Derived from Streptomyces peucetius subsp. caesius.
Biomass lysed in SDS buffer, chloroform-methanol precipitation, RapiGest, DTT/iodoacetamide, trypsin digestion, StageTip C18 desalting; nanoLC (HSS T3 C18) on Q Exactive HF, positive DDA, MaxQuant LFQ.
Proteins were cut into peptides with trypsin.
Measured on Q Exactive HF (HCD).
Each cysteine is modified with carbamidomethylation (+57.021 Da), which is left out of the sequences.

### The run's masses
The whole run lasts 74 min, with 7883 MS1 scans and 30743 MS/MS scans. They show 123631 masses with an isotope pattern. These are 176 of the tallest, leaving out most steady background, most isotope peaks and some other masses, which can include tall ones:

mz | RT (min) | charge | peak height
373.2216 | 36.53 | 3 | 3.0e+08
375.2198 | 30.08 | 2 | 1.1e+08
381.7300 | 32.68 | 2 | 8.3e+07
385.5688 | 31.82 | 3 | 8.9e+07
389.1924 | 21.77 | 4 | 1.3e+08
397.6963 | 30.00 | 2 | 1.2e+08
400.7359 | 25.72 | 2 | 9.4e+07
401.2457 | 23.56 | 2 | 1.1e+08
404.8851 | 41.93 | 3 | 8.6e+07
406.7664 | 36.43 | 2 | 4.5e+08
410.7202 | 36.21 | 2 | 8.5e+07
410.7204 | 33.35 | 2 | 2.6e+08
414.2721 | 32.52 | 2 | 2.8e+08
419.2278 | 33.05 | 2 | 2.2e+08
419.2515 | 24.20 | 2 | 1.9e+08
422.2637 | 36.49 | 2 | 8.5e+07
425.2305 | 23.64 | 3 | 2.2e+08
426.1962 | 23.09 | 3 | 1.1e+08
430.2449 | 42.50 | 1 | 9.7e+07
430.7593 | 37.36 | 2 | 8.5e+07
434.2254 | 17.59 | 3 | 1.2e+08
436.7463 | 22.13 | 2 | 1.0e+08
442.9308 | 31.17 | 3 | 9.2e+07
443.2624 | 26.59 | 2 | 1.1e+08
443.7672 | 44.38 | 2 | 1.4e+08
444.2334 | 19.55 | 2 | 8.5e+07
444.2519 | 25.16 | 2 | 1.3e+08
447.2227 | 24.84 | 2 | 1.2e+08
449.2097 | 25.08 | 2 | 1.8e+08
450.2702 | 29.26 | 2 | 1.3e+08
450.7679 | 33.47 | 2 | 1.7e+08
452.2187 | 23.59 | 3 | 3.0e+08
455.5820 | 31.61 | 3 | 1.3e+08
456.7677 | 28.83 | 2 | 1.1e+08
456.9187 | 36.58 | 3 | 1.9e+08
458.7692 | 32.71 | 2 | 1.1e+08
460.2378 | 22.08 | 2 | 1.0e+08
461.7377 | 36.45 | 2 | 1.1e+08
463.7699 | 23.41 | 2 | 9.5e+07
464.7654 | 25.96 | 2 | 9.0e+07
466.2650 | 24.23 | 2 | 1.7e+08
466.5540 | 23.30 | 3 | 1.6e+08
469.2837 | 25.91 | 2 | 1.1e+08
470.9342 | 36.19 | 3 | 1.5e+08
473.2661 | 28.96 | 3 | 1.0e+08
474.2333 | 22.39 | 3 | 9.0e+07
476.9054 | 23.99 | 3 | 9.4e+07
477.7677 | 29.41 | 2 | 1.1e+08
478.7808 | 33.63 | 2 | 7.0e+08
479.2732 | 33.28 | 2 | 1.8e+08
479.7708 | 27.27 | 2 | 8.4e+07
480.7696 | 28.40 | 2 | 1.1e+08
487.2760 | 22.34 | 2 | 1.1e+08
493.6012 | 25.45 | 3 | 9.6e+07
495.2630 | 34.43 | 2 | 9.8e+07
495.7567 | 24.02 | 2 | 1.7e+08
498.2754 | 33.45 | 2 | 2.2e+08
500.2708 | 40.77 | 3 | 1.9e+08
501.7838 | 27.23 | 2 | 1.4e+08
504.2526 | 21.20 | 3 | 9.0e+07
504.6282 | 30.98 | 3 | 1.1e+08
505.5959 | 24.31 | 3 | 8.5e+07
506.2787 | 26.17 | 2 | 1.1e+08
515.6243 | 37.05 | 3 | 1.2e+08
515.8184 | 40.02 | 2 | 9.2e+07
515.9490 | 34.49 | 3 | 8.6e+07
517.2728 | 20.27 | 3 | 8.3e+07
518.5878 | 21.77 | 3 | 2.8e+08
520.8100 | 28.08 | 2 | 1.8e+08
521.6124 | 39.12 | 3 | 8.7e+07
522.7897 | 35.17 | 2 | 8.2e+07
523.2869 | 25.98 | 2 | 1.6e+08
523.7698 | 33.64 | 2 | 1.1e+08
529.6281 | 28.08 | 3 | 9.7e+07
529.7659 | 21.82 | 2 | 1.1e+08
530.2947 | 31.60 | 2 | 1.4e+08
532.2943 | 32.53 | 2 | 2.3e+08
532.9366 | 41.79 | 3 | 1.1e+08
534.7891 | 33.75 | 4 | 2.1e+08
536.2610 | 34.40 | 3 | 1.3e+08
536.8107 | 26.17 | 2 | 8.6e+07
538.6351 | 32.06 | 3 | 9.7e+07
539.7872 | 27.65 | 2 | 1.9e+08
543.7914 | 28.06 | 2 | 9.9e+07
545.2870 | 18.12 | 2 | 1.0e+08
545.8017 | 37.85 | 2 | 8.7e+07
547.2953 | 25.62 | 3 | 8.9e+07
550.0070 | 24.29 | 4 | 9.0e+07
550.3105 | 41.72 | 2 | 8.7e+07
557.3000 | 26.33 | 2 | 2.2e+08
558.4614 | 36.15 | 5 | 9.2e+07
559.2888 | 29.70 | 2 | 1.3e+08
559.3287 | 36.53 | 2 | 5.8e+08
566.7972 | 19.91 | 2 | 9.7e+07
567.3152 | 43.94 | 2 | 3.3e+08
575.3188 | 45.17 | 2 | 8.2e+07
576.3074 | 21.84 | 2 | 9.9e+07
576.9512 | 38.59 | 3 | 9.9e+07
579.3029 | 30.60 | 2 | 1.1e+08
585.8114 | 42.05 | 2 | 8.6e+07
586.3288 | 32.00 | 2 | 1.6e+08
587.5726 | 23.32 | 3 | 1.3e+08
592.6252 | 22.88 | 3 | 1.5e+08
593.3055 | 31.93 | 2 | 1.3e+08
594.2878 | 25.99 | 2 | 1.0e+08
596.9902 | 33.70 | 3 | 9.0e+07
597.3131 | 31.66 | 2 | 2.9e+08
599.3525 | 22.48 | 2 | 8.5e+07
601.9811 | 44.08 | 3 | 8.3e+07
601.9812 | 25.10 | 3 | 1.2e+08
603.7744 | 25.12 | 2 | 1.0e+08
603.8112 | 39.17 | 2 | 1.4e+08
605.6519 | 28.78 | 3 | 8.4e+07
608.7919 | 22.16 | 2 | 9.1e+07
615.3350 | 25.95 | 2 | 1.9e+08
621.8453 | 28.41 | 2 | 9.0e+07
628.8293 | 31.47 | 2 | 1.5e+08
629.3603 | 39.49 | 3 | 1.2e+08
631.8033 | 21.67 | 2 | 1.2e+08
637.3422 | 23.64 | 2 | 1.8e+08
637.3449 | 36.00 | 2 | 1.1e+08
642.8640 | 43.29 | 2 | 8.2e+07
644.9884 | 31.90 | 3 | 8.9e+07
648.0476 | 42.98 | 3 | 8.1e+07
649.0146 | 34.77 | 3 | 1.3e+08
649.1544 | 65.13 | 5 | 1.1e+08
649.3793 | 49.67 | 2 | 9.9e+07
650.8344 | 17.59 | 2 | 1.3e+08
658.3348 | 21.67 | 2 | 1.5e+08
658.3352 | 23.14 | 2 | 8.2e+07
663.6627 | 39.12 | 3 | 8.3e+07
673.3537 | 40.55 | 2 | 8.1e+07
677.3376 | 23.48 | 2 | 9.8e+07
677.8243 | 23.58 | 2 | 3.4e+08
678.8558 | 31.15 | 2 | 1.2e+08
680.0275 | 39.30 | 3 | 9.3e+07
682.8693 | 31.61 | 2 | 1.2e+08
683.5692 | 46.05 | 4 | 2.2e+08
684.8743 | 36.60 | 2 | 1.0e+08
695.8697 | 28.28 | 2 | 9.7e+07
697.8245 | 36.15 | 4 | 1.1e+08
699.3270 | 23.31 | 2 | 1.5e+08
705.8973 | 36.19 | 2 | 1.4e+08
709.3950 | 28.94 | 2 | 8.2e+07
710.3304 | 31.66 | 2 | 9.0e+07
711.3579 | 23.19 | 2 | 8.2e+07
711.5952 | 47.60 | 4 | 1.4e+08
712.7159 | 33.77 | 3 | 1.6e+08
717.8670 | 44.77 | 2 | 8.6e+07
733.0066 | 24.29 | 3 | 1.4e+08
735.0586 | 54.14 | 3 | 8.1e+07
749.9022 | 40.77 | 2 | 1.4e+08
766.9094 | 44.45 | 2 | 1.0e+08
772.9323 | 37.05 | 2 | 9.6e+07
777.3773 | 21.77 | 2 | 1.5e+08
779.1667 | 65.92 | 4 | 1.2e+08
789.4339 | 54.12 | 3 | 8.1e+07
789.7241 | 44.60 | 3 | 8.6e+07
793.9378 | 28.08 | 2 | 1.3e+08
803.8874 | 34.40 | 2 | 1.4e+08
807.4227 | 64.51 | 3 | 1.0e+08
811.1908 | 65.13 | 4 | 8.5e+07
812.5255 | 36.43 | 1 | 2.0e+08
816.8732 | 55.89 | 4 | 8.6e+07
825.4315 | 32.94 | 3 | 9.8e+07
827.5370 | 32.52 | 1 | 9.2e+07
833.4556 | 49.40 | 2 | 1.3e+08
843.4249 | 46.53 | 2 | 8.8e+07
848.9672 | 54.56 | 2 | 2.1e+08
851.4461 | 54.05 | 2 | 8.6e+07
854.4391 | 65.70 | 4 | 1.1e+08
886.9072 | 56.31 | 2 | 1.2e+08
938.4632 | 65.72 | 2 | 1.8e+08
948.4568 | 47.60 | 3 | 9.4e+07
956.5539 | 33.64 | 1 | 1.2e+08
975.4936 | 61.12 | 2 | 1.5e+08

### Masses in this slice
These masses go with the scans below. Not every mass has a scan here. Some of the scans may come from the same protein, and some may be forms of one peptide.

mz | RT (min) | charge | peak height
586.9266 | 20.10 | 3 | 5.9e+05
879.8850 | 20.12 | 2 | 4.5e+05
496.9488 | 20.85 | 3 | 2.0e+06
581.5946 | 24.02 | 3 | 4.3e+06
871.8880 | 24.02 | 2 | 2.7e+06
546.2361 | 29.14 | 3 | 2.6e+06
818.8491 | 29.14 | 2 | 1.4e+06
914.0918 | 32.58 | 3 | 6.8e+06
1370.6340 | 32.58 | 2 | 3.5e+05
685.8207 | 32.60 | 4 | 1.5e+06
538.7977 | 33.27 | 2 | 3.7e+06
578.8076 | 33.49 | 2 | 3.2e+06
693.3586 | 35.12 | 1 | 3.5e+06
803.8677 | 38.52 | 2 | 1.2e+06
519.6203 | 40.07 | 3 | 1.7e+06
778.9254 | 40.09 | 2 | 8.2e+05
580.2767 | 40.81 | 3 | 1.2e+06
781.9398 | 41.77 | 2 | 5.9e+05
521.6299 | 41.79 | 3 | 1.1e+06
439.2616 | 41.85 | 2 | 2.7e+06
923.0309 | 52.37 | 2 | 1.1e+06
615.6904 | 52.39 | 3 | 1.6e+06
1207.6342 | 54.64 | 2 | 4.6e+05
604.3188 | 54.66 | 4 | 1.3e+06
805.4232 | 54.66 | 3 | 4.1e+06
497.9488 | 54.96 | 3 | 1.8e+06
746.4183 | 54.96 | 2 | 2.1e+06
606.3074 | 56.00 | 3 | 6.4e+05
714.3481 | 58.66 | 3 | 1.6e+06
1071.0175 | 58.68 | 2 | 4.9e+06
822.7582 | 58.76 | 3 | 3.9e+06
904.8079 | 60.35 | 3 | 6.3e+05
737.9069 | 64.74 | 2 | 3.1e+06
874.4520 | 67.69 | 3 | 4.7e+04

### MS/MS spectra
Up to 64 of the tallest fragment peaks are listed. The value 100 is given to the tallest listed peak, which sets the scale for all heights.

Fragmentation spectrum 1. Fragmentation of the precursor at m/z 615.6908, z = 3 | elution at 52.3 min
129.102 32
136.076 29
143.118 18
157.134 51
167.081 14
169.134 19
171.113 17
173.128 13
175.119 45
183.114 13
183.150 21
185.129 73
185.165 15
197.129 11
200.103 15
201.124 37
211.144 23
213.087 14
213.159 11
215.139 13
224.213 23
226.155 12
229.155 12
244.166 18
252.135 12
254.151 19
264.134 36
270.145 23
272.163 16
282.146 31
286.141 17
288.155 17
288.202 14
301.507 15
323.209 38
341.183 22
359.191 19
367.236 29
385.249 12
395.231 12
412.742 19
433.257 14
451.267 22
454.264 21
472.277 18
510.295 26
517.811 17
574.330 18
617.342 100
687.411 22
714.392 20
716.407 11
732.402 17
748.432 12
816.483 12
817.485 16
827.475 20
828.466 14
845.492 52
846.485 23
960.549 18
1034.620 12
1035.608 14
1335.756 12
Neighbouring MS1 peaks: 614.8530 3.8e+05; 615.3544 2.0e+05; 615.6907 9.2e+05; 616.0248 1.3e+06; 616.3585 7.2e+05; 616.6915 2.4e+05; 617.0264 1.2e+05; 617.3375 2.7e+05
Candidate: LALSSLAQTPPKQPPSLP
ID confidence: high, 90%
Runners-up: none close
Peak labels:
- y2, 229.155
- y5, 510.295
- y9, 960.549
- b2, 185.129
- b4, 385.249
- b5, 472.277
- b13, 1335.756
- y2-H2O, 211.144
- y4-H2O, 395.231
- y7-H2O, 748.432
- y8-H2O, 845.492
- y8-NH3, 846.485
- b4-H2O, 367.236
- b5-H2O, 454.264
- a2, 157.134
- internal-ALS-H2O, 254.151
- internal-PPS-H2O, 264.134
- internal-LSS-H2O, 270.145
- internal-ALS, 272.163
- internal-PPS, 282.146
- internal-LSS, 288.155
- internal-PPK, 323.209
- internal-ALSS, 359.191
- internal-PPKQ, 451.267

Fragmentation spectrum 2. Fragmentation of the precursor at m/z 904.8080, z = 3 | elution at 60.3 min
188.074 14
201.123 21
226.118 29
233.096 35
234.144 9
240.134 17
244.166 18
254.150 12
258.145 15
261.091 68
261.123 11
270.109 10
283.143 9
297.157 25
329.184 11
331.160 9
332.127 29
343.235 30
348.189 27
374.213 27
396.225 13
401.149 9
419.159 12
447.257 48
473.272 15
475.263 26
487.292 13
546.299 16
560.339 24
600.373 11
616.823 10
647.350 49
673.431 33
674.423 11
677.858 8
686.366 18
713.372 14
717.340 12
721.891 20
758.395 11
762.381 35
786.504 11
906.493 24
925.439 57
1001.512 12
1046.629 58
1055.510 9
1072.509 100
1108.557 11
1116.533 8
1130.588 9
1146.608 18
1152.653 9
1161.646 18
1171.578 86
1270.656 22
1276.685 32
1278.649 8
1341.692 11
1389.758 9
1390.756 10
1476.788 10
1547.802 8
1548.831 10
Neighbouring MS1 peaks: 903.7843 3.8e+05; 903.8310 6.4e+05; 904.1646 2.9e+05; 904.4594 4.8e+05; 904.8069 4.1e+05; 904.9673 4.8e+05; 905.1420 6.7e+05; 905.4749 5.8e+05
Candidate: ISGIADFKVTNPGAAVVFYDTATAQR
ID confidence: very high, 99%
Runners-up: none close
Peak labels:
- y3, 374.213
- y4, 475.263
- y5, 546.299
- y6, 647.350
- y7, 762.381
- y8, 925.439
- y9, 1072.509
- y10, 1171.578
- y11, 1270.656
- y12, 1341.692
- b2, 201.123
- b3, 258.145
- b11, 1146.608
- b14^2, 686.366
- b15^2, 721.891
- b3-H2O, 240.134
- b14-NH3^2, 677.858
- b15-NH3^2, 713.372
- internal-PGA, 226.118
- internal-PGAA, 297.157
- internal-SGIA, 329.184
- internal-PGAAV, 396.225
Probably mixed in: MEASLDDPYILIVNSK (2+), giving y2 234.144, b2 261.091, b3 332.127, y3 348.189, b4 419.159, y4 447.257, y5 560.339, y7 786.504, y9 1046.629, y10 1161.646, y11 1276.685, y12 1389.758, y13 1476.788

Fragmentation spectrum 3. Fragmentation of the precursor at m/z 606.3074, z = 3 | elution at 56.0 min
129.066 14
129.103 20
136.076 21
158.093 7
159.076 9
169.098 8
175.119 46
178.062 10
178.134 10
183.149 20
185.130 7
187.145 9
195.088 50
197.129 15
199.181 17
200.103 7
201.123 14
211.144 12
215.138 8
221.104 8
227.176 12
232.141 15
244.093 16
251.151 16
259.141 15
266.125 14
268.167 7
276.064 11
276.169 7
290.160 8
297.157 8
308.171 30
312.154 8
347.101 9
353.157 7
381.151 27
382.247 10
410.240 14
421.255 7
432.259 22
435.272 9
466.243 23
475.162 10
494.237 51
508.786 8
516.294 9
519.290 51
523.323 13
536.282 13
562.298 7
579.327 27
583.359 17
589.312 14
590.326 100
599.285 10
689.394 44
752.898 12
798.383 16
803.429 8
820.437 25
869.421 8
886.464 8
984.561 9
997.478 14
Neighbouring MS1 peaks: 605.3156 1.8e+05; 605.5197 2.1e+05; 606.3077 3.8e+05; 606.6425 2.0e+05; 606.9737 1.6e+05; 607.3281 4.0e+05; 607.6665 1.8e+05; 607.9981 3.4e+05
Candidate: AGAPILCDAQMVASGVTR
ID confidence: very high, 99%
Runners-up: none close
Peak labels:
- y1, 175.119
- y2, 276.169
- y4, 432.259
- y5, 519.290
- y6, 590.326
- y7, 689.394
- y8, 820.437
- b2, 129.066
- b3, 200.103
- b4, 297.157
- b5, 410.240
- b6, 523.323
- b8, 798.383
- b9, 869.421
- b10, 997.478
- y1-NH3, 158.093
- y2-NH3, 259.141
- y9-NH3^2, 466.243
- a5, 382.247
- internal-CDA, 347.101
- internal-CDAQ, 475.162
- internal-PILCD, 599.285

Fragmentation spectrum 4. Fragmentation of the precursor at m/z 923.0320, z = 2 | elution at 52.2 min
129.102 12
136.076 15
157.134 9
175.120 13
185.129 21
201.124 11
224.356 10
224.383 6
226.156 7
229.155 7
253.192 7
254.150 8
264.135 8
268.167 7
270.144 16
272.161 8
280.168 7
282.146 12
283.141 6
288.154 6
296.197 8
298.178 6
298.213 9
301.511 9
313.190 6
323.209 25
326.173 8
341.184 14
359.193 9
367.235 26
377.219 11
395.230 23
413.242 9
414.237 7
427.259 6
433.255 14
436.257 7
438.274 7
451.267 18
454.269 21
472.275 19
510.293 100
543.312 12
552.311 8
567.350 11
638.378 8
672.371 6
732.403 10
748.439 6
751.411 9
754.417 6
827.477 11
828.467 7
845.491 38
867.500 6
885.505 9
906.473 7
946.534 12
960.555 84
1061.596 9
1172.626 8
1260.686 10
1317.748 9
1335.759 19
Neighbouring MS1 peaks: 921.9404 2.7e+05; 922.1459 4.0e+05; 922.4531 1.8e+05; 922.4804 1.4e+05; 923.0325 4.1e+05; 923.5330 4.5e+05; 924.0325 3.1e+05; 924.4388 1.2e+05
The same neutral mass as scan 1, in a different charge state and at about the same time. The peaks in common include scan 1's b2, b5, b13, y2, y5 and y9.
Candidate: LALSSLAQTPPKQPPSLP
ID confidence: very high, 99%
Runners-up: none close
Peak labels:
- y2, 229.155
- y4, 413.242
- y5, 510.293
- y9, 960.555
- y10, 1061.596
- y12, 1260.686
- b2, 185.129
- b3, 298.213
- b5, 472.275
- b9, 885.505
- b13, 1335.759
- y3-H2O, 298.178
- y4-H2O, 395.230
- y7-H2O, 748.439
- y8-H2O, 845.491
- y11-NH3, 1172.626
- b4-H2O, 367.235
- b5-H2O, 454.269
- b6-H2O, 567.350
- b7-H2O, 638.378
- b9-H2O, 867.500
- b13-H2O, 1317.748
- a2, 157.134
- internal-LS, 201.124
- internal-PK, 226.156
- internal-ALS-H2O, 254.150
- internal-PPS-H2O, 264.135
- internal-LSS-H2O, 270.144
- internal-ALS, 272.161
- internal-PPS, 282.146
- internal-LSS, 288.154
- internal-LAQ, 313.190
- internal-PPK, 323.209
- internal-ALSS, 359.193
- internal-LAQT, 414.237
- internal-PPKQ, 451.267

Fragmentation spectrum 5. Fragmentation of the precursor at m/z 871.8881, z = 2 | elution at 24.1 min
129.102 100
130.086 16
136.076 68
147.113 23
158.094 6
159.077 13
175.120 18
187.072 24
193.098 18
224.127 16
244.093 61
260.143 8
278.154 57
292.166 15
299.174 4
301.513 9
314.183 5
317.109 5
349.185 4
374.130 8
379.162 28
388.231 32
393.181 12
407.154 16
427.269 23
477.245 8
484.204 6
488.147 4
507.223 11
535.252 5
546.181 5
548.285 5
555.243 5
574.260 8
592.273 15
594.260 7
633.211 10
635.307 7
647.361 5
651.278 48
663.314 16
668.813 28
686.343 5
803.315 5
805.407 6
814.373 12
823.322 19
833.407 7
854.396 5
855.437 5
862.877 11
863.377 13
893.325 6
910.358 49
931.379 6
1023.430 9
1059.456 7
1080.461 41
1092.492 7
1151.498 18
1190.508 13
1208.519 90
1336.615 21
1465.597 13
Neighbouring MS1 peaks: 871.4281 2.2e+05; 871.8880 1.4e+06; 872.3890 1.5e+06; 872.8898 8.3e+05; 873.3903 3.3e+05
Candidate: DAGYKGAGISGDGSNDMK
ID confidence: very high, 99%
Runners-up: none close
Peak labels:
- y1, 147.113
- y2, 278.154
- y3, 393.181
- y4, 507.223
- y5, 594.260
- y6, 651.278
- y8, 823.322
- y9, 910.358
- y10, 1023.430
- y11, 1080.461
- y12, 1151.498
- y13, 1208.519
- y14, 1336.615
- y14^2, 668.813
- y17^2, 814.373
- b2, 187.072
- b3, 244.093
- b4, 407.154
- b5, 535.252
- b6, 592.273
- b7, 663.314
- b9, 833.407
- b12, 1092.492
- y1-H2O, 129.102
- y1-NH3, 130.086
- y2-H2O, 260.143
- y9-NH3, 893.325
- y13-H2O, 1190.508
- b6-H2O, 574.260
- a2, 159.077
- a4, 379.162
- parent-H2O^2, 862.877
- parent-NH3^2, 863.377
- internal-YK, 292.166
- internal-GAGI, 299.174
- internal-KGAG, 314.183
- internal-SND, 317.109
- internal-GYK, 349.185
- internal-DGSN, 374.130
- imm(Y), 136.076

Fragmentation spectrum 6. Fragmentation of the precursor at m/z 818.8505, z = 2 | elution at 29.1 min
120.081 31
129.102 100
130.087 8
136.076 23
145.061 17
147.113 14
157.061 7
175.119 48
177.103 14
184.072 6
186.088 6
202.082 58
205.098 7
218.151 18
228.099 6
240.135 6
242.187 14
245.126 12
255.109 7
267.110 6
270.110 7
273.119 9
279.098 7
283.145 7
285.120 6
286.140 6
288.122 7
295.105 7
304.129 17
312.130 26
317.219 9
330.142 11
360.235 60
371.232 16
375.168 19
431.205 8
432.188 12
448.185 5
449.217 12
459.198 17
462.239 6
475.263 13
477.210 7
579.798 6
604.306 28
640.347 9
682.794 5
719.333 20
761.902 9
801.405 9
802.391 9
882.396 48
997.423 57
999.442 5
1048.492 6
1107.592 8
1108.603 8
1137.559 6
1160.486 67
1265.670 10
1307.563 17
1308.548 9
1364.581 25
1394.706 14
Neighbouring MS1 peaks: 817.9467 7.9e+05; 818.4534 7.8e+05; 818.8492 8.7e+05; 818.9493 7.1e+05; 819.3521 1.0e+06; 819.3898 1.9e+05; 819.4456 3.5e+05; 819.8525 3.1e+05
Candidate: SGGAGFYDYDEDGKR
ID confidence: very high, 99%
Runners-up: none close
Peak labels:
- y1, 175.119
- y3, 360.235
- y4, 475.263
- y5, 604.306
- y6, 719.333
- y7, 882.396
- y8, 997.423
- y9, 1160.486
- y10, 1307.563
- y11, 1364.581
- y11^2, 682.794
- b2, 145.061
- b3, 202.082
- b4, 273.119
- b5, 330.142
- b6, 477.210
- b3-H2O, 184.072
- b4-H2O, 255.109
- b5-H2O, 312.130
- b6-H2O, 459.198
- a4, 245.126
- a6, 449.217
- internal-GF-CO, 177.103
- internal-GGA, 186.088
- internal-GF, 205.098
- internal-YD, 279.098
- imm(F), 120.081
- imm(Y), 136.076

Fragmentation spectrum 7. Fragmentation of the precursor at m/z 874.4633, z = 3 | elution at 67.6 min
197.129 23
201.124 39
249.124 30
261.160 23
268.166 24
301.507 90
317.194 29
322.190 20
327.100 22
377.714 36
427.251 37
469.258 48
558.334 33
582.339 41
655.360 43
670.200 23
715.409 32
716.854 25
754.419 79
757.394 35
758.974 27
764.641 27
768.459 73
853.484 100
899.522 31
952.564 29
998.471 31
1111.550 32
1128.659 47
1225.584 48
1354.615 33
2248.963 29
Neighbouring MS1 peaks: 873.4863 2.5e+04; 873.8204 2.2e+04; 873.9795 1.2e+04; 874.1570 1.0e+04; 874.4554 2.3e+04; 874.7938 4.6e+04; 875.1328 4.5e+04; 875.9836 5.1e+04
Candidate: LRGAAADVVVTTIENLDDADIFFR
ID confidence: high, 90%
Runners-up: none close
Peak labels:
- y2, 322.190
- y3, 469.258
- y4, 582.339
- y8, 998.471
- y9, 1111.550
- y10, 1225.584
- y11, 1354.615
- b7, 655.360
- b8, 754.419
- b8^2, 377.714
- b9, 853.484
- b9^2, 427.251
- b10, 952.564
- internal-VT, 201.124
- internal-IF, 261.160

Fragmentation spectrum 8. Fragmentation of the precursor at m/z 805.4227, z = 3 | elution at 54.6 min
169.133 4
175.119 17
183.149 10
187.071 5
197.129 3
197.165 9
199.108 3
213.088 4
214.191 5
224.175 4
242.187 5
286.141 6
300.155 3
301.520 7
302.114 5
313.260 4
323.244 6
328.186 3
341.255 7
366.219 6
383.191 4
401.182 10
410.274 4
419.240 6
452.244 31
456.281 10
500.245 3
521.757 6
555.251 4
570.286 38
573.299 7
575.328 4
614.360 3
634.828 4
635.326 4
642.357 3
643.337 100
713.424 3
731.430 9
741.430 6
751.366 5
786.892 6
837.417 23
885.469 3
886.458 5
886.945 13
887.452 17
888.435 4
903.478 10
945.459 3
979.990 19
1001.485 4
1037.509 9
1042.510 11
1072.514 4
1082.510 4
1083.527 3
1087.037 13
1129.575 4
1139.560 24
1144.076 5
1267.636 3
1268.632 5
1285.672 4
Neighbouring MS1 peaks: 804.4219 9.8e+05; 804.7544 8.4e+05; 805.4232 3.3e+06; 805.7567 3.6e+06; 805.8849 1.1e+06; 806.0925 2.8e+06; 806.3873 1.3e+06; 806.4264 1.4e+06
Candidate: KIVDWVTATDPVADGDRTWLR
ID confidence: very high, 99%
Runners-up: none close
Peak labels:
- y1, 175.119
- y4, 575.328
- y5, 731.430
- y5^2, 366.219
- y7, 903.478
- y7^2, 452.244
- y11, 1285.672
- y11^2, 643.337
- y13^2, 751.366
- y14^2, 786.892
- y15^2, 837.417
- y16^2, 886.945
- y17^2, 979.990
- y18^2, 1037.509
- y19^2, 1087.037
- b2, 242.187
- b3, 341.255
- b4, 456.281
- b5, 642.357
- b6, 741.430
- y5-H2O, 713.424
- y7-H2O, 885.469
- y7-NH3, 886.458
- y8-NH3, 1001.485
- y9-NH3, 1072.514
- y11-NH3, 1268.632
- y11-NH3^2, 634.828
- b2-H2O, 224.175
- b3-H2O, 323.244
- a2, 214.191
- a3, 313.260
- internal-PV-CO, 169.133
- internal-PV, 197.129
- internal-DP, 213.088
- internal-VAD, 286.141
- internal-DW, 302.114
- internal-IVD, 328.186
- internal-DPVA, 383.191
- internal-VDW, 401.182
- y11-NH3^2+i, 635.326
- y16^2+i, 887.452
Probably mixed in: GELGDPPGGWPEPFR (2+), giving b2 187.071, b3 300.155, y3 419.240, y7 888.435, y8 945.459, y9 1042.510, y10 1139.560

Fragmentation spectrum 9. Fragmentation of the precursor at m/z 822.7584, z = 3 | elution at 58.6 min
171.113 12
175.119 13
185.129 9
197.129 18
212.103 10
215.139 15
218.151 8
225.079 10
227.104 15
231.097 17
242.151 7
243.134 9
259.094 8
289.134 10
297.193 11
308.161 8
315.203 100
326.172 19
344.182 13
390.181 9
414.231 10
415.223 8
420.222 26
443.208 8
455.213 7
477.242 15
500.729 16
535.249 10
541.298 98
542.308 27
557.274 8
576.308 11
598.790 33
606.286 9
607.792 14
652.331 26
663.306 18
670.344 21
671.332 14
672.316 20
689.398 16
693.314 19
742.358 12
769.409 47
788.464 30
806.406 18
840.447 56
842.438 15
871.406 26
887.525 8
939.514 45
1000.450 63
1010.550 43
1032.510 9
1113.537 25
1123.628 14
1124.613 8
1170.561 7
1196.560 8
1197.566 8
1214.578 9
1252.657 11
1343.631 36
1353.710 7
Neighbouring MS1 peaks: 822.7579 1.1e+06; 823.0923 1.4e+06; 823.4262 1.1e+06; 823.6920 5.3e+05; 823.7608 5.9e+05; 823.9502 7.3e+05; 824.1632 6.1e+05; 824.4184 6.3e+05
Candidate: AWRGEAAEEITEIAVAVEPEPAK
ID confidence: very high, 99%
Runners-up: none close
Peak labels:
- y2, 218.151
- y3, 315.203
- y5, 541.298
- y6, 670.344
- y7, 769.409
- y8, 840.447
- y9, 939.514
- y10, 1010.550
- y11, 1123.628
- y12, 1252.657
- y13, 1353.710
- b3, 414.231
- b6, 671.332
- b7, 742.358
- b8, 871.406
- b9, 1000.450
- b9^2, 500.729
- b10, 1113.537
- b10^2, 557.274
- b11, 1214.578
- b11^2, 607.792
- b12, 1343.631
- b12^2, 672.316
- y3-H2O, 297.193
- y6-H2O, 652.331
- b11-H2O, 1196.560
- b11-NH3, 1197.566
- b11-H2O^2, 598.790
- b12-H2O^2, 663.306
- internal-AV, 171.113
- internal-IA, 185.129
- internal-IT-H2O, 197.129
- internal-IT, 215.139
- internal-EP, 227.104
- internal-TE, 231.097
- internal-AVA, 242.151
- internal-EI, 243.134
- internal-EE, 259.094
- internal-VEP-H2O, 308.161
- internal-VEP, 326.172
- internal-EIT, 344.182
- internal-VEPE, 455.213

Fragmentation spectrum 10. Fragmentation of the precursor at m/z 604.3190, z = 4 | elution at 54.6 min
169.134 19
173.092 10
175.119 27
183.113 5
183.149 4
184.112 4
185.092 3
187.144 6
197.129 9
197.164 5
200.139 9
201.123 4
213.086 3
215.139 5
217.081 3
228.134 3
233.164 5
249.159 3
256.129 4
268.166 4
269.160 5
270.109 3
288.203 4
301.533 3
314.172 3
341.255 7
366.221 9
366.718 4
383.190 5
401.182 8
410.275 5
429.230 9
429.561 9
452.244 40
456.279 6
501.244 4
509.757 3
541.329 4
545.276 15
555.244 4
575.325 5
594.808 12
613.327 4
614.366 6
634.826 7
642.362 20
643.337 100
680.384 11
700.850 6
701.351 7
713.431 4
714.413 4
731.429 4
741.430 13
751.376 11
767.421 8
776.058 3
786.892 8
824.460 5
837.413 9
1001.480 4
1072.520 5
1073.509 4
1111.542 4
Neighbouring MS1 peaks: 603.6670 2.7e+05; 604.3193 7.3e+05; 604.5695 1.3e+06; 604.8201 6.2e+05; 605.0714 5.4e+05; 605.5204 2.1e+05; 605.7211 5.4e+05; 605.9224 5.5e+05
Same neutral mass as scan 8, in a different charge state and at about the same time. Recurring here: that scan's y4, y5, y5^2, y7^2, y11^2, y13^2, y14^2 and y15^2.
Candidate: KIVDWVTATDPVADGDRTWLR
ID confidence: very high, 99%
Runners-up: none close
Peak labels:
- y1, 175.119
- y2, 288.203
- y4, 575.325
- y5, 731.429
- y5^2, 366.221
- y7^2, 452.244
- y8^2, 509.757
- y9^2, 545.276
- y10^2, 594.808
- y11^2, 643.337
- y11^3, 429.230
- y12^2, 700.850
- y13^2, 751.376
- y14^2, 786.892
- y15^2, 837.413
- b3, 341.255
- b4, 456.279
- b5, 642.362
- b6, 741.430
- y8-NH3, 1001.480
- y9-NH3, 1072.520
- y11-NH3^2, 634.826
- b7-H2O, 824.460
- a5, 614.366
- a6, 713.431
- internal-PV-CO, 169.134
- internal-TA, 173.092
- internal-VT-H2O, 183.113
- internal-DP-CO, 185.092
- internal-PV, 197.129
- internal-VT, 201.123
- internal-DP, 213.086
- internal-TD, 217.081
- internal-PVA, 268.166
- internal-DPVA, 383.190
- internal-VDW, 401.182
- internal-PVADGD, 555.244
- y11^3+i, 429.561
- y12^2+i, 701.351

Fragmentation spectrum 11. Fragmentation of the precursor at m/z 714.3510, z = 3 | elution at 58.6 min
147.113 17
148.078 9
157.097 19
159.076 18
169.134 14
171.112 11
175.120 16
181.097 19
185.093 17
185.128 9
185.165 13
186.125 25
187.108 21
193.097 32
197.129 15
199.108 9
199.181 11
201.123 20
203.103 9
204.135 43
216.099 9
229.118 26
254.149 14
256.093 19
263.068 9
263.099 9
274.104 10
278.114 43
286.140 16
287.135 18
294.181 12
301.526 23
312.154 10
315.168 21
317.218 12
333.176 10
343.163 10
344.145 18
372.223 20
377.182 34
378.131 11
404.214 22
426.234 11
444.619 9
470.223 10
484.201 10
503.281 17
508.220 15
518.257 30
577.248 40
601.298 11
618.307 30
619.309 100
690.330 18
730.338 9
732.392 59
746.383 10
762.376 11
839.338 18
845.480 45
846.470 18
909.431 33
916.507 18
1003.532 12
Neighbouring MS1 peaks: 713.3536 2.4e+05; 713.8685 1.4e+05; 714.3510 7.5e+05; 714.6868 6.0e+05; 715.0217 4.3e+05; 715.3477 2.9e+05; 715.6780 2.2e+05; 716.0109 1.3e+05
Candidate: TTTGTDFDLDASALLTNAEGK
ID confidence: very high, 99%
Runners-up: none close
Peak labels:
- y1, 147.113
- y2, 204.135
- y3, 333.176
- y4, 404.214
- y5, 518.257
- y6, 619.309
- y7, 732.392
- y8, 845.480
- y9, 916.507
- y10, 1003.532
- b2, 203.103
- b6, 577.248
- b8, 839.338
- y2-H2O, 186.125
- y2-NH3, 187.108
- y3-H2O, 315.168
- y6-H2O, 601.298
- b2-H2O, 185.093
- b3-H2O, 286.140
- b4-H2O, 343.163
- internal-TG, 159.076
- internal-AL, 185.128
- internal-DL-CO, 201.123
- internal-TN, 216.099
- internal-DL, 229.118
- internal-GTD-H2O, 256.093
- internal-GTD, 274.104
- internal-TNA, 287.135
- internal-DLD, 344.145
- internal-DFD, 378.131

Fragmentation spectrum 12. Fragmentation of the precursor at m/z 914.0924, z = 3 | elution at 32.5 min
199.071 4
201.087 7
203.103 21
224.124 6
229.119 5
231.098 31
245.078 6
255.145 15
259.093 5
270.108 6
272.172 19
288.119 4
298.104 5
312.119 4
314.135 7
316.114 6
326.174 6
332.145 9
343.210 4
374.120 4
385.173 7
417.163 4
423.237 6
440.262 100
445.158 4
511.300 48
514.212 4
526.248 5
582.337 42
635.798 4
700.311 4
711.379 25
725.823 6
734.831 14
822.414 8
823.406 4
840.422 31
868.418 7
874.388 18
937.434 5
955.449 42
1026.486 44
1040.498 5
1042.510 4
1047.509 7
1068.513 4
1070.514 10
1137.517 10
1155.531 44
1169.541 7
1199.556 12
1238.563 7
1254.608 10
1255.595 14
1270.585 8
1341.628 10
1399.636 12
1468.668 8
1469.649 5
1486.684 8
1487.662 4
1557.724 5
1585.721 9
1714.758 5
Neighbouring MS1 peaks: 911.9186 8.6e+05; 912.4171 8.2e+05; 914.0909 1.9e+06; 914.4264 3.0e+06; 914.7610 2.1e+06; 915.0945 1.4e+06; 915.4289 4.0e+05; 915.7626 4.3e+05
Candidate: TETAEDARPVEAESVEADEEAAPAPR
ID confidence: very high, 99%
Runners-up: none close
Peak labels:
- y2, 272.172
- y3, 343.210
- y4, 440.262
- y5, 511.300
- y6, 582.337
- y7, 711.379
- y8, 840.422
- y9, 955.449
- y10, 1026.486
- y11, 1155.531
- y12, 1254.608
- y13, 1341.628
- y20^2, 1047.509
- y22^2, 1169.541
- y24^2, 1255.595
- b2, 231.098
- b3, 332.145
- b8, 874.388
- b10, 1070.514
- b11, 1199.556
- b12, 1270.585
- b12^2, 635.798
- b13, 1399.636
- y2-NH3, 255.145
- y4-NH3, 423.237
- y8-H2O, 822.414
- y9-H2O, 937.434
- y11-H2O, 1137.517
- b3-H2O, 314.135
- b4-H2O, 385.173
- b5-H2O, 514.212
- b14-H2O, 1468.668
- b14-NH3, 1469.649
- b14-H2O^2, 734.831
- a2, 203.103
- internal-AE, 201.087
- internal-VE, 229.119
- internal-ED, 245.078
- internal-EE, 259.093
- internal-AES-H2O, 270.108
- internal-AES, 288.119
- internal-AED-H2O, 298.104
- internal-AED, 316.114
- internal-PVE, 326.174
- internal-DEE, 374.120
- internal-TAED, 417.163
- internal-EADE, 445.158
- internal-PVEAE, 526.248

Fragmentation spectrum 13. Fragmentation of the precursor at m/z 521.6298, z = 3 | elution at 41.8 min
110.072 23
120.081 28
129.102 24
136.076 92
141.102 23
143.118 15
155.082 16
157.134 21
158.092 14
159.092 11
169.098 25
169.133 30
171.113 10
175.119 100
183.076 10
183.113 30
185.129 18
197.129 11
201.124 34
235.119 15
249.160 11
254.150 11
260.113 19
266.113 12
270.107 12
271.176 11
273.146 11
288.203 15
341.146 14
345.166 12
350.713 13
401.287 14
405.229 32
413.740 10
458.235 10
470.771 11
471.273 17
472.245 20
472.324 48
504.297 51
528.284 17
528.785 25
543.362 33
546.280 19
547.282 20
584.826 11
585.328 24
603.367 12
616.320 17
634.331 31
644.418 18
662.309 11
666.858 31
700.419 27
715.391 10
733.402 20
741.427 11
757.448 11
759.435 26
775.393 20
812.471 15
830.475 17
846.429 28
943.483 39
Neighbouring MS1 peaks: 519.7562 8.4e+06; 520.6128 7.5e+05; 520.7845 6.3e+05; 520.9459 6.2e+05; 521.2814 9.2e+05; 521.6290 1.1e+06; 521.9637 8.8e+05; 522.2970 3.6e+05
Candidate: HPQVTAVADTAALIR
ID confidence: very high, 99%
Runners-up: none close
Peak labels:
- y1, 175.119
- y2, 288.203
- y3, 401.287
- y4, 472.324
- y5, 543.362
- y7, 759.435
- y8, 830.475
- b2, 235.119
- b6, 634.331
- b7, 733.402
- b11^2, 546.280
- y1-NH3, 158.092
- y2-NH3, 271.176
- y7-H2O, 741.427
- b3-H2O, 345.166
- b5-H2O^2, 273.146
- b6-H2O, 616.320
- b7-H2O, 715.391
- imm(H), 110.072

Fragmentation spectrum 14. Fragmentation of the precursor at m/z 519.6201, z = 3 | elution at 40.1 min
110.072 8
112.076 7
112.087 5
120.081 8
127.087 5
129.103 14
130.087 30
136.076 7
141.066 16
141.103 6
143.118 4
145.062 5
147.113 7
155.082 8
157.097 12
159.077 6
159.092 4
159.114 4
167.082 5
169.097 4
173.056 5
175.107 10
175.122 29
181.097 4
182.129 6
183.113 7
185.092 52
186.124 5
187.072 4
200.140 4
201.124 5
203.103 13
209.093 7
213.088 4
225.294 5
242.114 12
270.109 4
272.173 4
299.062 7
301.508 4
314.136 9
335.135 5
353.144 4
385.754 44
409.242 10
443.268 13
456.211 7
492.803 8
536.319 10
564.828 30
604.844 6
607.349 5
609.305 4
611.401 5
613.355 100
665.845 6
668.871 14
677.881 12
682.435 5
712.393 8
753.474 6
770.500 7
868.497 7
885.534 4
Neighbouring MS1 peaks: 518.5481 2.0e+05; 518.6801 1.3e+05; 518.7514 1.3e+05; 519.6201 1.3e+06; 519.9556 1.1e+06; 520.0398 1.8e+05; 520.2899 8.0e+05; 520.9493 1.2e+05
Candidate: TTEPGSVDAAALLRR
ID confidence: very high, 99%
Runners-up: none close
Peak labels:
- y1, 175.122
- y7, 770.500
- y7^2, 385.754
- y8, 885.534
- y8^2, 443.268
- y9^2, 492.803
- y10^2, 536.319
- y11^2, 564.828
- y12^2, 613.355
- y12^3, 409.242
- y13^2, 677.881
- b2, 203.103
- y5-NH3, 611.401
- y6-NH3, 682.435
- y7-NH3, 753.474
- y8-NH3, 868.497
- y12-NH3^2, 604.844
- y13-H2O^2, 668.871
- b2-H2O, 185.092
- b3-H2O, 314.136
- a2, 175.107
- internal-PG-CO, 127.087
- internal-GS, 145.062
- internal-PG, 155.082
- internal-DA-CO, 159.077
- internal-DA, 187.072
- internal-PGS, 242.114
- internal-PGSVD, 456.211
- imm(R-NH3), 112.087

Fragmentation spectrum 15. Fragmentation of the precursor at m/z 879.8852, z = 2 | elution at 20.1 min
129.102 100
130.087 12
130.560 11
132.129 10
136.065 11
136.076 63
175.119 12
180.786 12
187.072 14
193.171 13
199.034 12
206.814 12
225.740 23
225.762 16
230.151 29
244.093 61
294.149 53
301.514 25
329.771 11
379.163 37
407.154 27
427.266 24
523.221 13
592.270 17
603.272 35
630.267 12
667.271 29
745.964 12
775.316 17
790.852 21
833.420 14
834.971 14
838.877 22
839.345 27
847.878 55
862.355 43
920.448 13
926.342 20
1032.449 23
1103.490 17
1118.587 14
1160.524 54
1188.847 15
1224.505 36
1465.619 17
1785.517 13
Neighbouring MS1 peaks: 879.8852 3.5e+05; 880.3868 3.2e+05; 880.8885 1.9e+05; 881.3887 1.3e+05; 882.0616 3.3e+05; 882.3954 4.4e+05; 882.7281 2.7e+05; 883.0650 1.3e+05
Relative to scan 5, the neutral mass is about 15.99 Da heavier. The peaks in common include scan 5's b2, b3, b4, b6 and b9. Shifted by that mass: that scan's y2 to 294.149, y4 to 523.221, y6 to 667.271, y9 to 926.342, y13 to 1224.505.
Candidate: DAGYKGAGISGDGSNDM[Oxidation]K
ID confidence: very high, 99%
Runners-up: none close
Peak labels:
- y2, 294.149
- y4, 523.221
- y6, 667.271
- y9, 926.342
- y13, 1224.505
- b2, 187.072
- b3, 244.093
- b4, 407.154
- b6, 592.270
- b9, 833.420
- b10, 920.448
- b16, 1465.619
- y1-H2O, 129.102
- y1-NH3, 130.087
- y2-CH4SO, 230.151
- y6-CH4SO, 603.272
- y8-CH4SO, 775.316
- y9-CH4SO, 862.355
- y12-CH4SO, 1103.490
- y13-CH4SO, 1160.524
- a4, 379.163
- imm(Y), 136.076

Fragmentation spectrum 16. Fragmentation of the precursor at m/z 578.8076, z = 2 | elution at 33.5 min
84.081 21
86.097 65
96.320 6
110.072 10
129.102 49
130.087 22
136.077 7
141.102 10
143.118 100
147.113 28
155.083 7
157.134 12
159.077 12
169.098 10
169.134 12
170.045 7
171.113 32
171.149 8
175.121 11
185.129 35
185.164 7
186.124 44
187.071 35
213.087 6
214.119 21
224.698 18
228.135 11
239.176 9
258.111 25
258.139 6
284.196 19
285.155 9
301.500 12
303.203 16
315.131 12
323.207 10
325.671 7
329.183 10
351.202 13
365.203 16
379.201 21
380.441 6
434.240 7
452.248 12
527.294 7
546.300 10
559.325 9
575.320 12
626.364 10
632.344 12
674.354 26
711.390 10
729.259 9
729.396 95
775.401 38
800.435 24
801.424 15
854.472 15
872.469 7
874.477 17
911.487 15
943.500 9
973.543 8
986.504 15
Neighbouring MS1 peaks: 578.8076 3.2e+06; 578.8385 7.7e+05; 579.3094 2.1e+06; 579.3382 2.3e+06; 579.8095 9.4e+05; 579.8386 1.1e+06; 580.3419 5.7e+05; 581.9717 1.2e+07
Candidate: GIGEAPGPVTMK
ID confidence: very high, 99%
Runners-up: none close
Peak labels:
- y1, 147.113
- y3, 379.201
- y5, 575.320
- y6, 632.344
- y7, 729.396
- y7^2, 365.203
- y8, 800.435
- y10, 986.504
- b2, 171.113
- b3, 228.135
- y1-H2O, 129.102
- y1-NH3, 130.087
- y7-H2O, 711.390
- a2, 143.118
- internal-GEA, 258.111
- internal-PGPV, 351.202
- internal-PGPVT, 452.248
- imm(K-NH3), 84.081
- imm(L/I), 86.097
Probably mixed in: IAVVTGAGSGIGR (2+), giving y1 175.121, b2 185.129, b3 284.196, y6 546.300, y10 874.477, y11 973.543

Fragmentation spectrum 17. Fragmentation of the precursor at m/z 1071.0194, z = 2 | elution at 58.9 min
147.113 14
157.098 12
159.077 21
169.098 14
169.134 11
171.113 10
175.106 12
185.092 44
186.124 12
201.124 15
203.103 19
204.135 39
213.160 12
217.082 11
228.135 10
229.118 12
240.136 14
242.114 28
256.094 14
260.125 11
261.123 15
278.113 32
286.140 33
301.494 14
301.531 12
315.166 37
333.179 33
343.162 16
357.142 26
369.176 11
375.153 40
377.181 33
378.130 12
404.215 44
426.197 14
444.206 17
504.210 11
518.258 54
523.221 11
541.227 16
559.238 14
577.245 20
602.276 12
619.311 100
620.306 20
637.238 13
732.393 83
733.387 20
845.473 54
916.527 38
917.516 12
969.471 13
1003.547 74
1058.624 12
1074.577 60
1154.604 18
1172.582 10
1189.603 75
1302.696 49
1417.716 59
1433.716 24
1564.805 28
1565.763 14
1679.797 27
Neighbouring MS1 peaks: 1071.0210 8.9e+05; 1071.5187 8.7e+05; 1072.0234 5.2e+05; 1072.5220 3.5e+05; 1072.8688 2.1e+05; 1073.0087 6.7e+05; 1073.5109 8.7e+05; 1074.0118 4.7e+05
The same neutral mass as scan 11, at another charge and at about the same time. Shared peaks include that scan's y3, y4, y5, y6, y7, y8, y9 and y10.
Candidate: TTTGTDFDLDASALLTNAEGK
ID confidence: very high, 99%
Runners-up: none close
Peak labels:
- y1, 147.113
- y2, 204.135
- y3, 333.179
- y4, 404.215
- y5, 518.258
- y6, 619.311
- y7, 732.393
- y8, 845.473
- y9, 916.527
- y10, 1003.547
- y11, 1074.577
- y12, 1189.603
- y13, 1302.696
- y14, 1417.716
- y15, 1564.805
- y16, 1679.797
- b2, 203.103
- b6, 577.245
- y2-H2O, 186.124
- y3-H2O, 315.166
- y6-NH3, 602.276
- y12-NH3, 1172.582
- b2-H2O, 185.092
- b3-H2O, 286.140
- b4-H2O, 343.162
- b5-H2O, 444.206
- b6-H2O, 559.238
- a2, 175.106
- internal-TG, 159.077
- internal-DL-CO, 201.124
- internal-TD, 217.082
- internal-DL, 229.118
- internal-TTG-H2O, 242.114
- internal-TTG, 260.125
- internal-TGTD, 375.153
- internal-DFD, 378.130

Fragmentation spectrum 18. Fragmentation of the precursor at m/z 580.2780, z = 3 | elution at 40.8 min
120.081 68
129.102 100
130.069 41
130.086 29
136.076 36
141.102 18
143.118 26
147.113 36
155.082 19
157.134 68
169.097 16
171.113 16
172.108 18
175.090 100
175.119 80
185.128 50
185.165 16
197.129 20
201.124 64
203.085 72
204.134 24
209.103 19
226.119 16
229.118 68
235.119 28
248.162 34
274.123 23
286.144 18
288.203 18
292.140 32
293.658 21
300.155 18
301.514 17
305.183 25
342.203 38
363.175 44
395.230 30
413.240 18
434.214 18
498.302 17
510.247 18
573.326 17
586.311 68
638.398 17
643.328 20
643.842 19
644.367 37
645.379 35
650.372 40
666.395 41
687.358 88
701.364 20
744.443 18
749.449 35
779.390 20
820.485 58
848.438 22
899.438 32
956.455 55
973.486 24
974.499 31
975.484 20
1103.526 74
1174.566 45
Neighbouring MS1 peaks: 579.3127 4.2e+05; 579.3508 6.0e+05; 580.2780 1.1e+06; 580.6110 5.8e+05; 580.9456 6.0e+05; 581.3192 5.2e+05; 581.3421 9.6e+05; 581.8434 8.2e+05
Candidate: MAAPGHAFGPDTPWQR
ID confidence: very high, 99%
Runners-up: none close
Peak labels:
- y1, 175.119
- y4, 586.311
- y4^2, 293.658
- y5, 687.358
- y7, 899.438
- y8, 956.455
- y9, 1103.526
- y10, 1174.566
- b2, 203.085
- b3, 274.123
- a2, 175.090
- internal-APG, 226.119
- internal-PGH, 292.140
- internal-APGH, 363.175
- internal-PGHAF, 510.247
- imm(F), 120.081

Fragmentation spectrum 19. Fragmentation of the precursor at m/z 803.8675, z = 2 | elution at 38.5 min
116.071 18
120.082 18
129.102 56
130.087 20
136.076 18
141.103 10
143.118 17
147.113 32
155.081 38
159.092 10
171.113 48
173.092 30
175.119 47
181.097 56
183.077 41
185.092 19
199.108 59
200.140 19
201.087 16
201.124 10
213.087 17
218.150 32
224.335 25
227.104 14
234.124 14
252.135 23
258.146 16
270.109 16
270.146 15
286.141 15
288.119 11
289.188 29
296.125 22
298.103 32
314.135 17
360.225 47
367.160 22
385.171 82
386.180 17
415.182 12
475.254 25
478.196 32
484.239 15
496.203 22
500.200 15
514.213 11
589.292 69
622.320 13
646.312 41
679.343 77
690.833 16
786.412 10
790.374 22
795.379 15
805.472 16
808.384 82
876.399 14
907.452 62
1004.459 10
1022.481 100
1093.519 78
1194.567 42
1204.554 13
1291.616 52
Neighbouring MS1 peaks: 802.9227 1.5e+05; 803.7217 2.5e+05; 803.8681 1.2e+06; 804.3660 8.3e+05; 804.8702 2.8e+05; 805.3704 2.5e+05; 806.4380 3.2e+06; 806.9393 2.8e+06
Candidate: GEEPTATGADTDMRR
ID confidence: very low, 30%
Runners-up: something unlisted - moderate, 70%
Peak labels:
- y1, 175.119
- y9, 1022.481
- y10, 1093.519
- y11, 1194.567
- y12, 1291.616
- y12^2, 646.312
- b5, 514.213
- y9-H2O, 1004.459
- b3-H2O, 298.103
- b5-H2O, 496.203
- a3, 288.119
- internal-PTA-H2O, 252.135
- internal-PTA, 270.146

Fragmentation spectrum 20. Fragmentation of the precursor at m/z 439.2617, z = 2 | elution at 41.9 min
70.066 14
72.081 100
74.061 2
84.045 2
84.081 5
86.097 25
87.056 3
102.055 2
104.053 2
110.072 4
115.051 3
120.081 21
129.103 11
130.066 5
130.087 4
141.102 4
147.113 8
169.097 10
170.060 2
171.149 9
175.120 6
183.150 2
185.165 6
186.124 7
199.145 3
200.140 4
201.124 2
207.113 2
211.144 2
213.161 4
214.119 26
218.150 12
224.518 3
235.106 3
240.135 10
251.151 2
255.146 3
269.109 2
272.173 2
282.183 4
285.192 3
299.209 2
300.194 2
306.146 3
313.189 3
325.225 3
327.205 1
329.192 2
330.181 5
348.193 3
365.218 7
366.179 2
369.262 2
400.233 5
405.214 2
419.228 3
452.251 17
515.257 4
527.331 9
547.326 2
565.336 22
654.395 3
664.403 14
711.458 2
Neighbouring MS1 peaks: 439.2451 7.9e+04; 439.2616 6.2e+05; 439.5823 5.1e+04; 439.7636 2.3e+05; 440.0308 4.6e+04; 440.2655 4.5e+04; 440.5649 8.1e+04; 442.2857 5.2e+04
Candidate: unidentified

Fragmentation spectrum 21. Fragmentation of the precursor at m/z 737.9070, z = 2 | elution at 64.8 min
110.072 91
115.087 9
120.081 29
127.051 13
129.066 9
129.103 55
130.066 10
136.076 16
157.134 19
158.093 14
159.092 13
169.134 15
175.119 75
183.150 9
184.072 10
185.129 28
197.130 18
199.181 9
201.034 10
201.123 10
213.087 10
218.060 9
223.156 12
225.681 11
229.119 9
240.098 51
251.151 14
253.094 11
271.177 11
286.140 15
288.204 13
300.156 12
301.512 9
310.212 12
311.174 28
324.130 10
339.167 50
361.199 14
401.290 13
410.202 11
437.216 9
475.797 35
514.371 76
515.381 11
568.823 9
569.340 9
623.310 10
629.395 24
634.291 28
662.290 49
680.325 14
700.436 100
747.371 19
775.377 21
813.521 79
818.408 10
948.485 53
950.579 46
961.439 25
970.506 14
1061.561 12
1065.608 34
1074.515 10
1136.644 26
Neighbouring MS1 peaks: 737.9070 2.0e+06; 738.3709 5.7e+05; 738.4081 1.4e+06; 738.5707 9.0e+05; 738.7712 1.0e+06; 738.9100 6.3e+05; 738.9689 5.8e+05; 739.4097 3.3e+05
Candidate: [Gln->pyro-Glu]-QQVADHLADLLLR
ID confidence: very high, 99%
Runners-up: none close
Peak labels:
- y1, 175.119
- y2, 288.204
- y3, 401.290
- y4, 514.371
- y5, 629.395
- y6, 700.436
- y7, 813.521
- y8, 950.579
- y8^2, 475.797
- y9, 1065.608
- y10, 1136.644
- y10^2, 568.823
- b2, 240.098
- b3, 339.167
- b4, 410.202
- b6, 662.290
- b7, 775.377
- b9, 961.439
- b10, 1074.515
- y1-NH3, 158.093
- y2-NH3, 271.177
- a3, 311.174
- a6, 634.291
- internal-LA-CO, 157.134
- internal-LA, 185.129
- internal-DL-CO, 201.123
- internal-HL-CO, 223.156
- internal-DL, 229.119
- internal-HL, 251.151
- internal-DH, 253.094
- internal-VAD, 286.140
- internal-LAD, 300.156
- internal-ADH, 324.130
- internal-ADHL, 437.216
- imm(H), 110.072

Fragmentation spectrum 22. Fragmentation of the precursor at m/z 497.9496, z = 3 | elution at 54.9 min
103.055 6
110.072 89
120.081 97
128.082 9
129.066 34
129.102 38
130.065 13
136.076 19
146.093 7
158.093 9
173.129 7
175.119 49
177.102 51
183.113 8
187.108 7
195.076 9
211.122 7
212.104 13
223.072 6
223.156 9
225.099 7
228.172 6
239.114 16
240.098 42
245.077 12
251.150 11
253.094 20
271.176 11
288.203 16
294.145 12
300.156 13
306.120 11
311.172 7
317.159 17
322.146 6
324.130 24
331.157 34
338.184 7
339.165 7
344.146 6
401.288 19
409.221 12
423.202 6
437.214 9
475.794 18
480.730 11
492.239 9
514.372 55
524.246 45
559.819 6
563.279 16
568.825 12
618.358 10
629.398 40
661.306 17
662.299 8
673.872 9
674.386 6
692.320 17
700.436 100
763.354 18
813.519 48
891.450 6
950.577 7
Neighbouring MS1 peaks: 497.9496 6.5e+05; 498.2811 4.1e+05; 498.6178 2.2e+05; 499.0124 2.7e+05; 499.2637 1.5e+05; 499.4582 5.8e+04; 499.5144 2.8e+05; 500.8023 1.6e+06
Against scan 21, this peptide measures about 17.03 Da heavier. The peaks in common include scan 21's y3, y4, y5, y6, y7, y8, y8^2 and y10^2.
Candidate: QQVADHLADLLLR
ID confidence: very high, 99%
Runners-up: none close
Peak labels:
- y1, 175.119
- y2, 288.203
- y3, 401.288
- y4, 514.372
- y5, 629.398
- y6, 700.436
- y7, 813.519
- y8, 950.577
- y8^2, 475.794
- y10^2, 568.825
- y11^2, 618.358
- y1-NH3, 158.093
- y2-NH3, 271.176
- y10-H2O^2, 559.819
- y12-NH3^2, 673.872
- b2-H2O, 239.114
- b2-NH3, 240.098
- b3-H2O, 338.184
- b3-NH3, 339.165
- b4-H2O, 409.221
- b5-H2O, 524.246
- b6-H2O, 661.306
- b6-H2O^2, 331.157
- b9-H2O^2, 480.730
- internal-HL-CO, 223.156
- internal-DH-CO, 225.099
- internal-HL, 251.150
- internal-DH, 253.094
- internal-LAD, 300.156
- internal-ADH, 324.130
- internal-ADHL, 437.214
- imm(H), 110.072

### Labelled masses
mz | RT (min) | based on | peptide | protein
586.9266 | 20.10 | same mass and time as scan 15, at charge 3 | DAGYKGAGISGDGSNDM[Oxidation]K | -
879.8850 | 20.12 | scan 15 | DAGYKGAGISGDGSNDM[Oxidation]K | -
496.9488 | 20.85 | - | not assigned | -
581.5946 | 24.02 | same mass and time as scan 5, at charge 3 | DAGYKGAGISGDGSNDMK | -
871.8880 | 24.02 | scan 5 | DAGYKGAGISGDGSNDMK | -
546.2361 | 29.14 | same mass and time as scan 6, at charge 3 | SGGAGFYDYDEDGKR | -
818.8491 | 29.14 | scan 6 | SGGAGFYDYDEDGKR | -
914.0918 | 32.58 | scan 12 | TETAEDARPVEAESVEADEEAAPAPR | -
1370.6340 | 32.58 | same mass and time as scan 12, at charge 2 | TETAEDARPVEAESVEADEEAAPAPR | -
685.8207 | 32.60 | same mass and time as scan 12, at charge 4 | TETAEDARPVEAESVEADEEAAPAPR | -
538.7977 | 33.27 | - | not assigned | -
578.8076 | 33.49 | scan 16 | GIGEAPGPVTMK | -
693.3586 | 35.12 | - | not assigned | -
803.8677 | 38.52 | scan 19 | GEEPTATGADTDMRR (only a guess) | -
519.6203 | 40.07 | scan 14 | TTEPGSVDAAALLRR | -
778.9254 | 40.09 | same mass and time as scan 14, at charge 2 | TTEPGSVDAAALLRR | -
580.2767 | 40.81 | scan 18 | MAAPGHAFGPDTPWQR | -
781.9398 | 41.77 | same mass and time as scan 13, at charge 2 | HPQVTAVADTAALIR | -
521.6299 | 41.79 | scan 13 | HPQVTAVADTAALIR | -
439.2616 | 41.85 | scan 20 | not assigned | -
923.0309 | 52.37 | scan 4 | LALSSLAQTPPKQPPSLP | -
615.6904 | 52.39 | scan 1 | LALSSLAQTPPKQPPSLP | -
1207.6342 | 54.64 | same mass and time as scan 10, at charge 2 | KIVDWVTATDPVADGDRTWLR | -
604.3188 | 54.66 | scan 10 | KIVDWVTATDPVADGDRTWLR | -
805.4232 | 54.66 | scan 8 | KIVDWVTATDPVADGDRTWLR | -
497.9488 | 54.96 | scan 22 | QQVADHLADLLLR | TetR/AcrR family transcriptional regulator (A0ABY6I2R7)
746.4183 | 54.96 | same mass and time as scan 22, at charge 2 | QQVADHLADLLLR | TetR/AcrR family transcriptional regulator (A0ABY6I2R7)
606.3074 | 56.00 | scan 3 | AGAPILCDAQMVASGVTR | -
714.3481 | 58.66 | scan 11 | TTTGTDFDLDASALLTNAEGK | -
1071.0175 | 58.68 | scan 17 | TTTGTDFDLDASALLTNAEGK | -
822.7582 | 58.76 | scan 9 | AWRGEAAEEITEIAVAVEPEPAK | -
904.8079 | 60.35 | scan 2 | ISGIADFKVTNPGAAVVFYDTATAQR | -
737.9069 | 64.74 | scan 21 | [Gln->pyro-Glu]-QQVADHLADLLLR | TetR/AcrR family transcriptional regulator (A0ABY6I2R7)
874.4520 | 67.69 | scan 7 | LRGAAADVVVTTIENLDDADIFFR | TetR/AcrR family transcriptional regulator (A0ABY6I2R7)

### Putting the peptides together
- Scans 7, 21 and 22: 2 peptides of TetR/AcrR family transcriptional regulator (OGH68_07170, A0ABY6I2R7). These scans cover residues 88-111 and 181-193 of its 197 residues.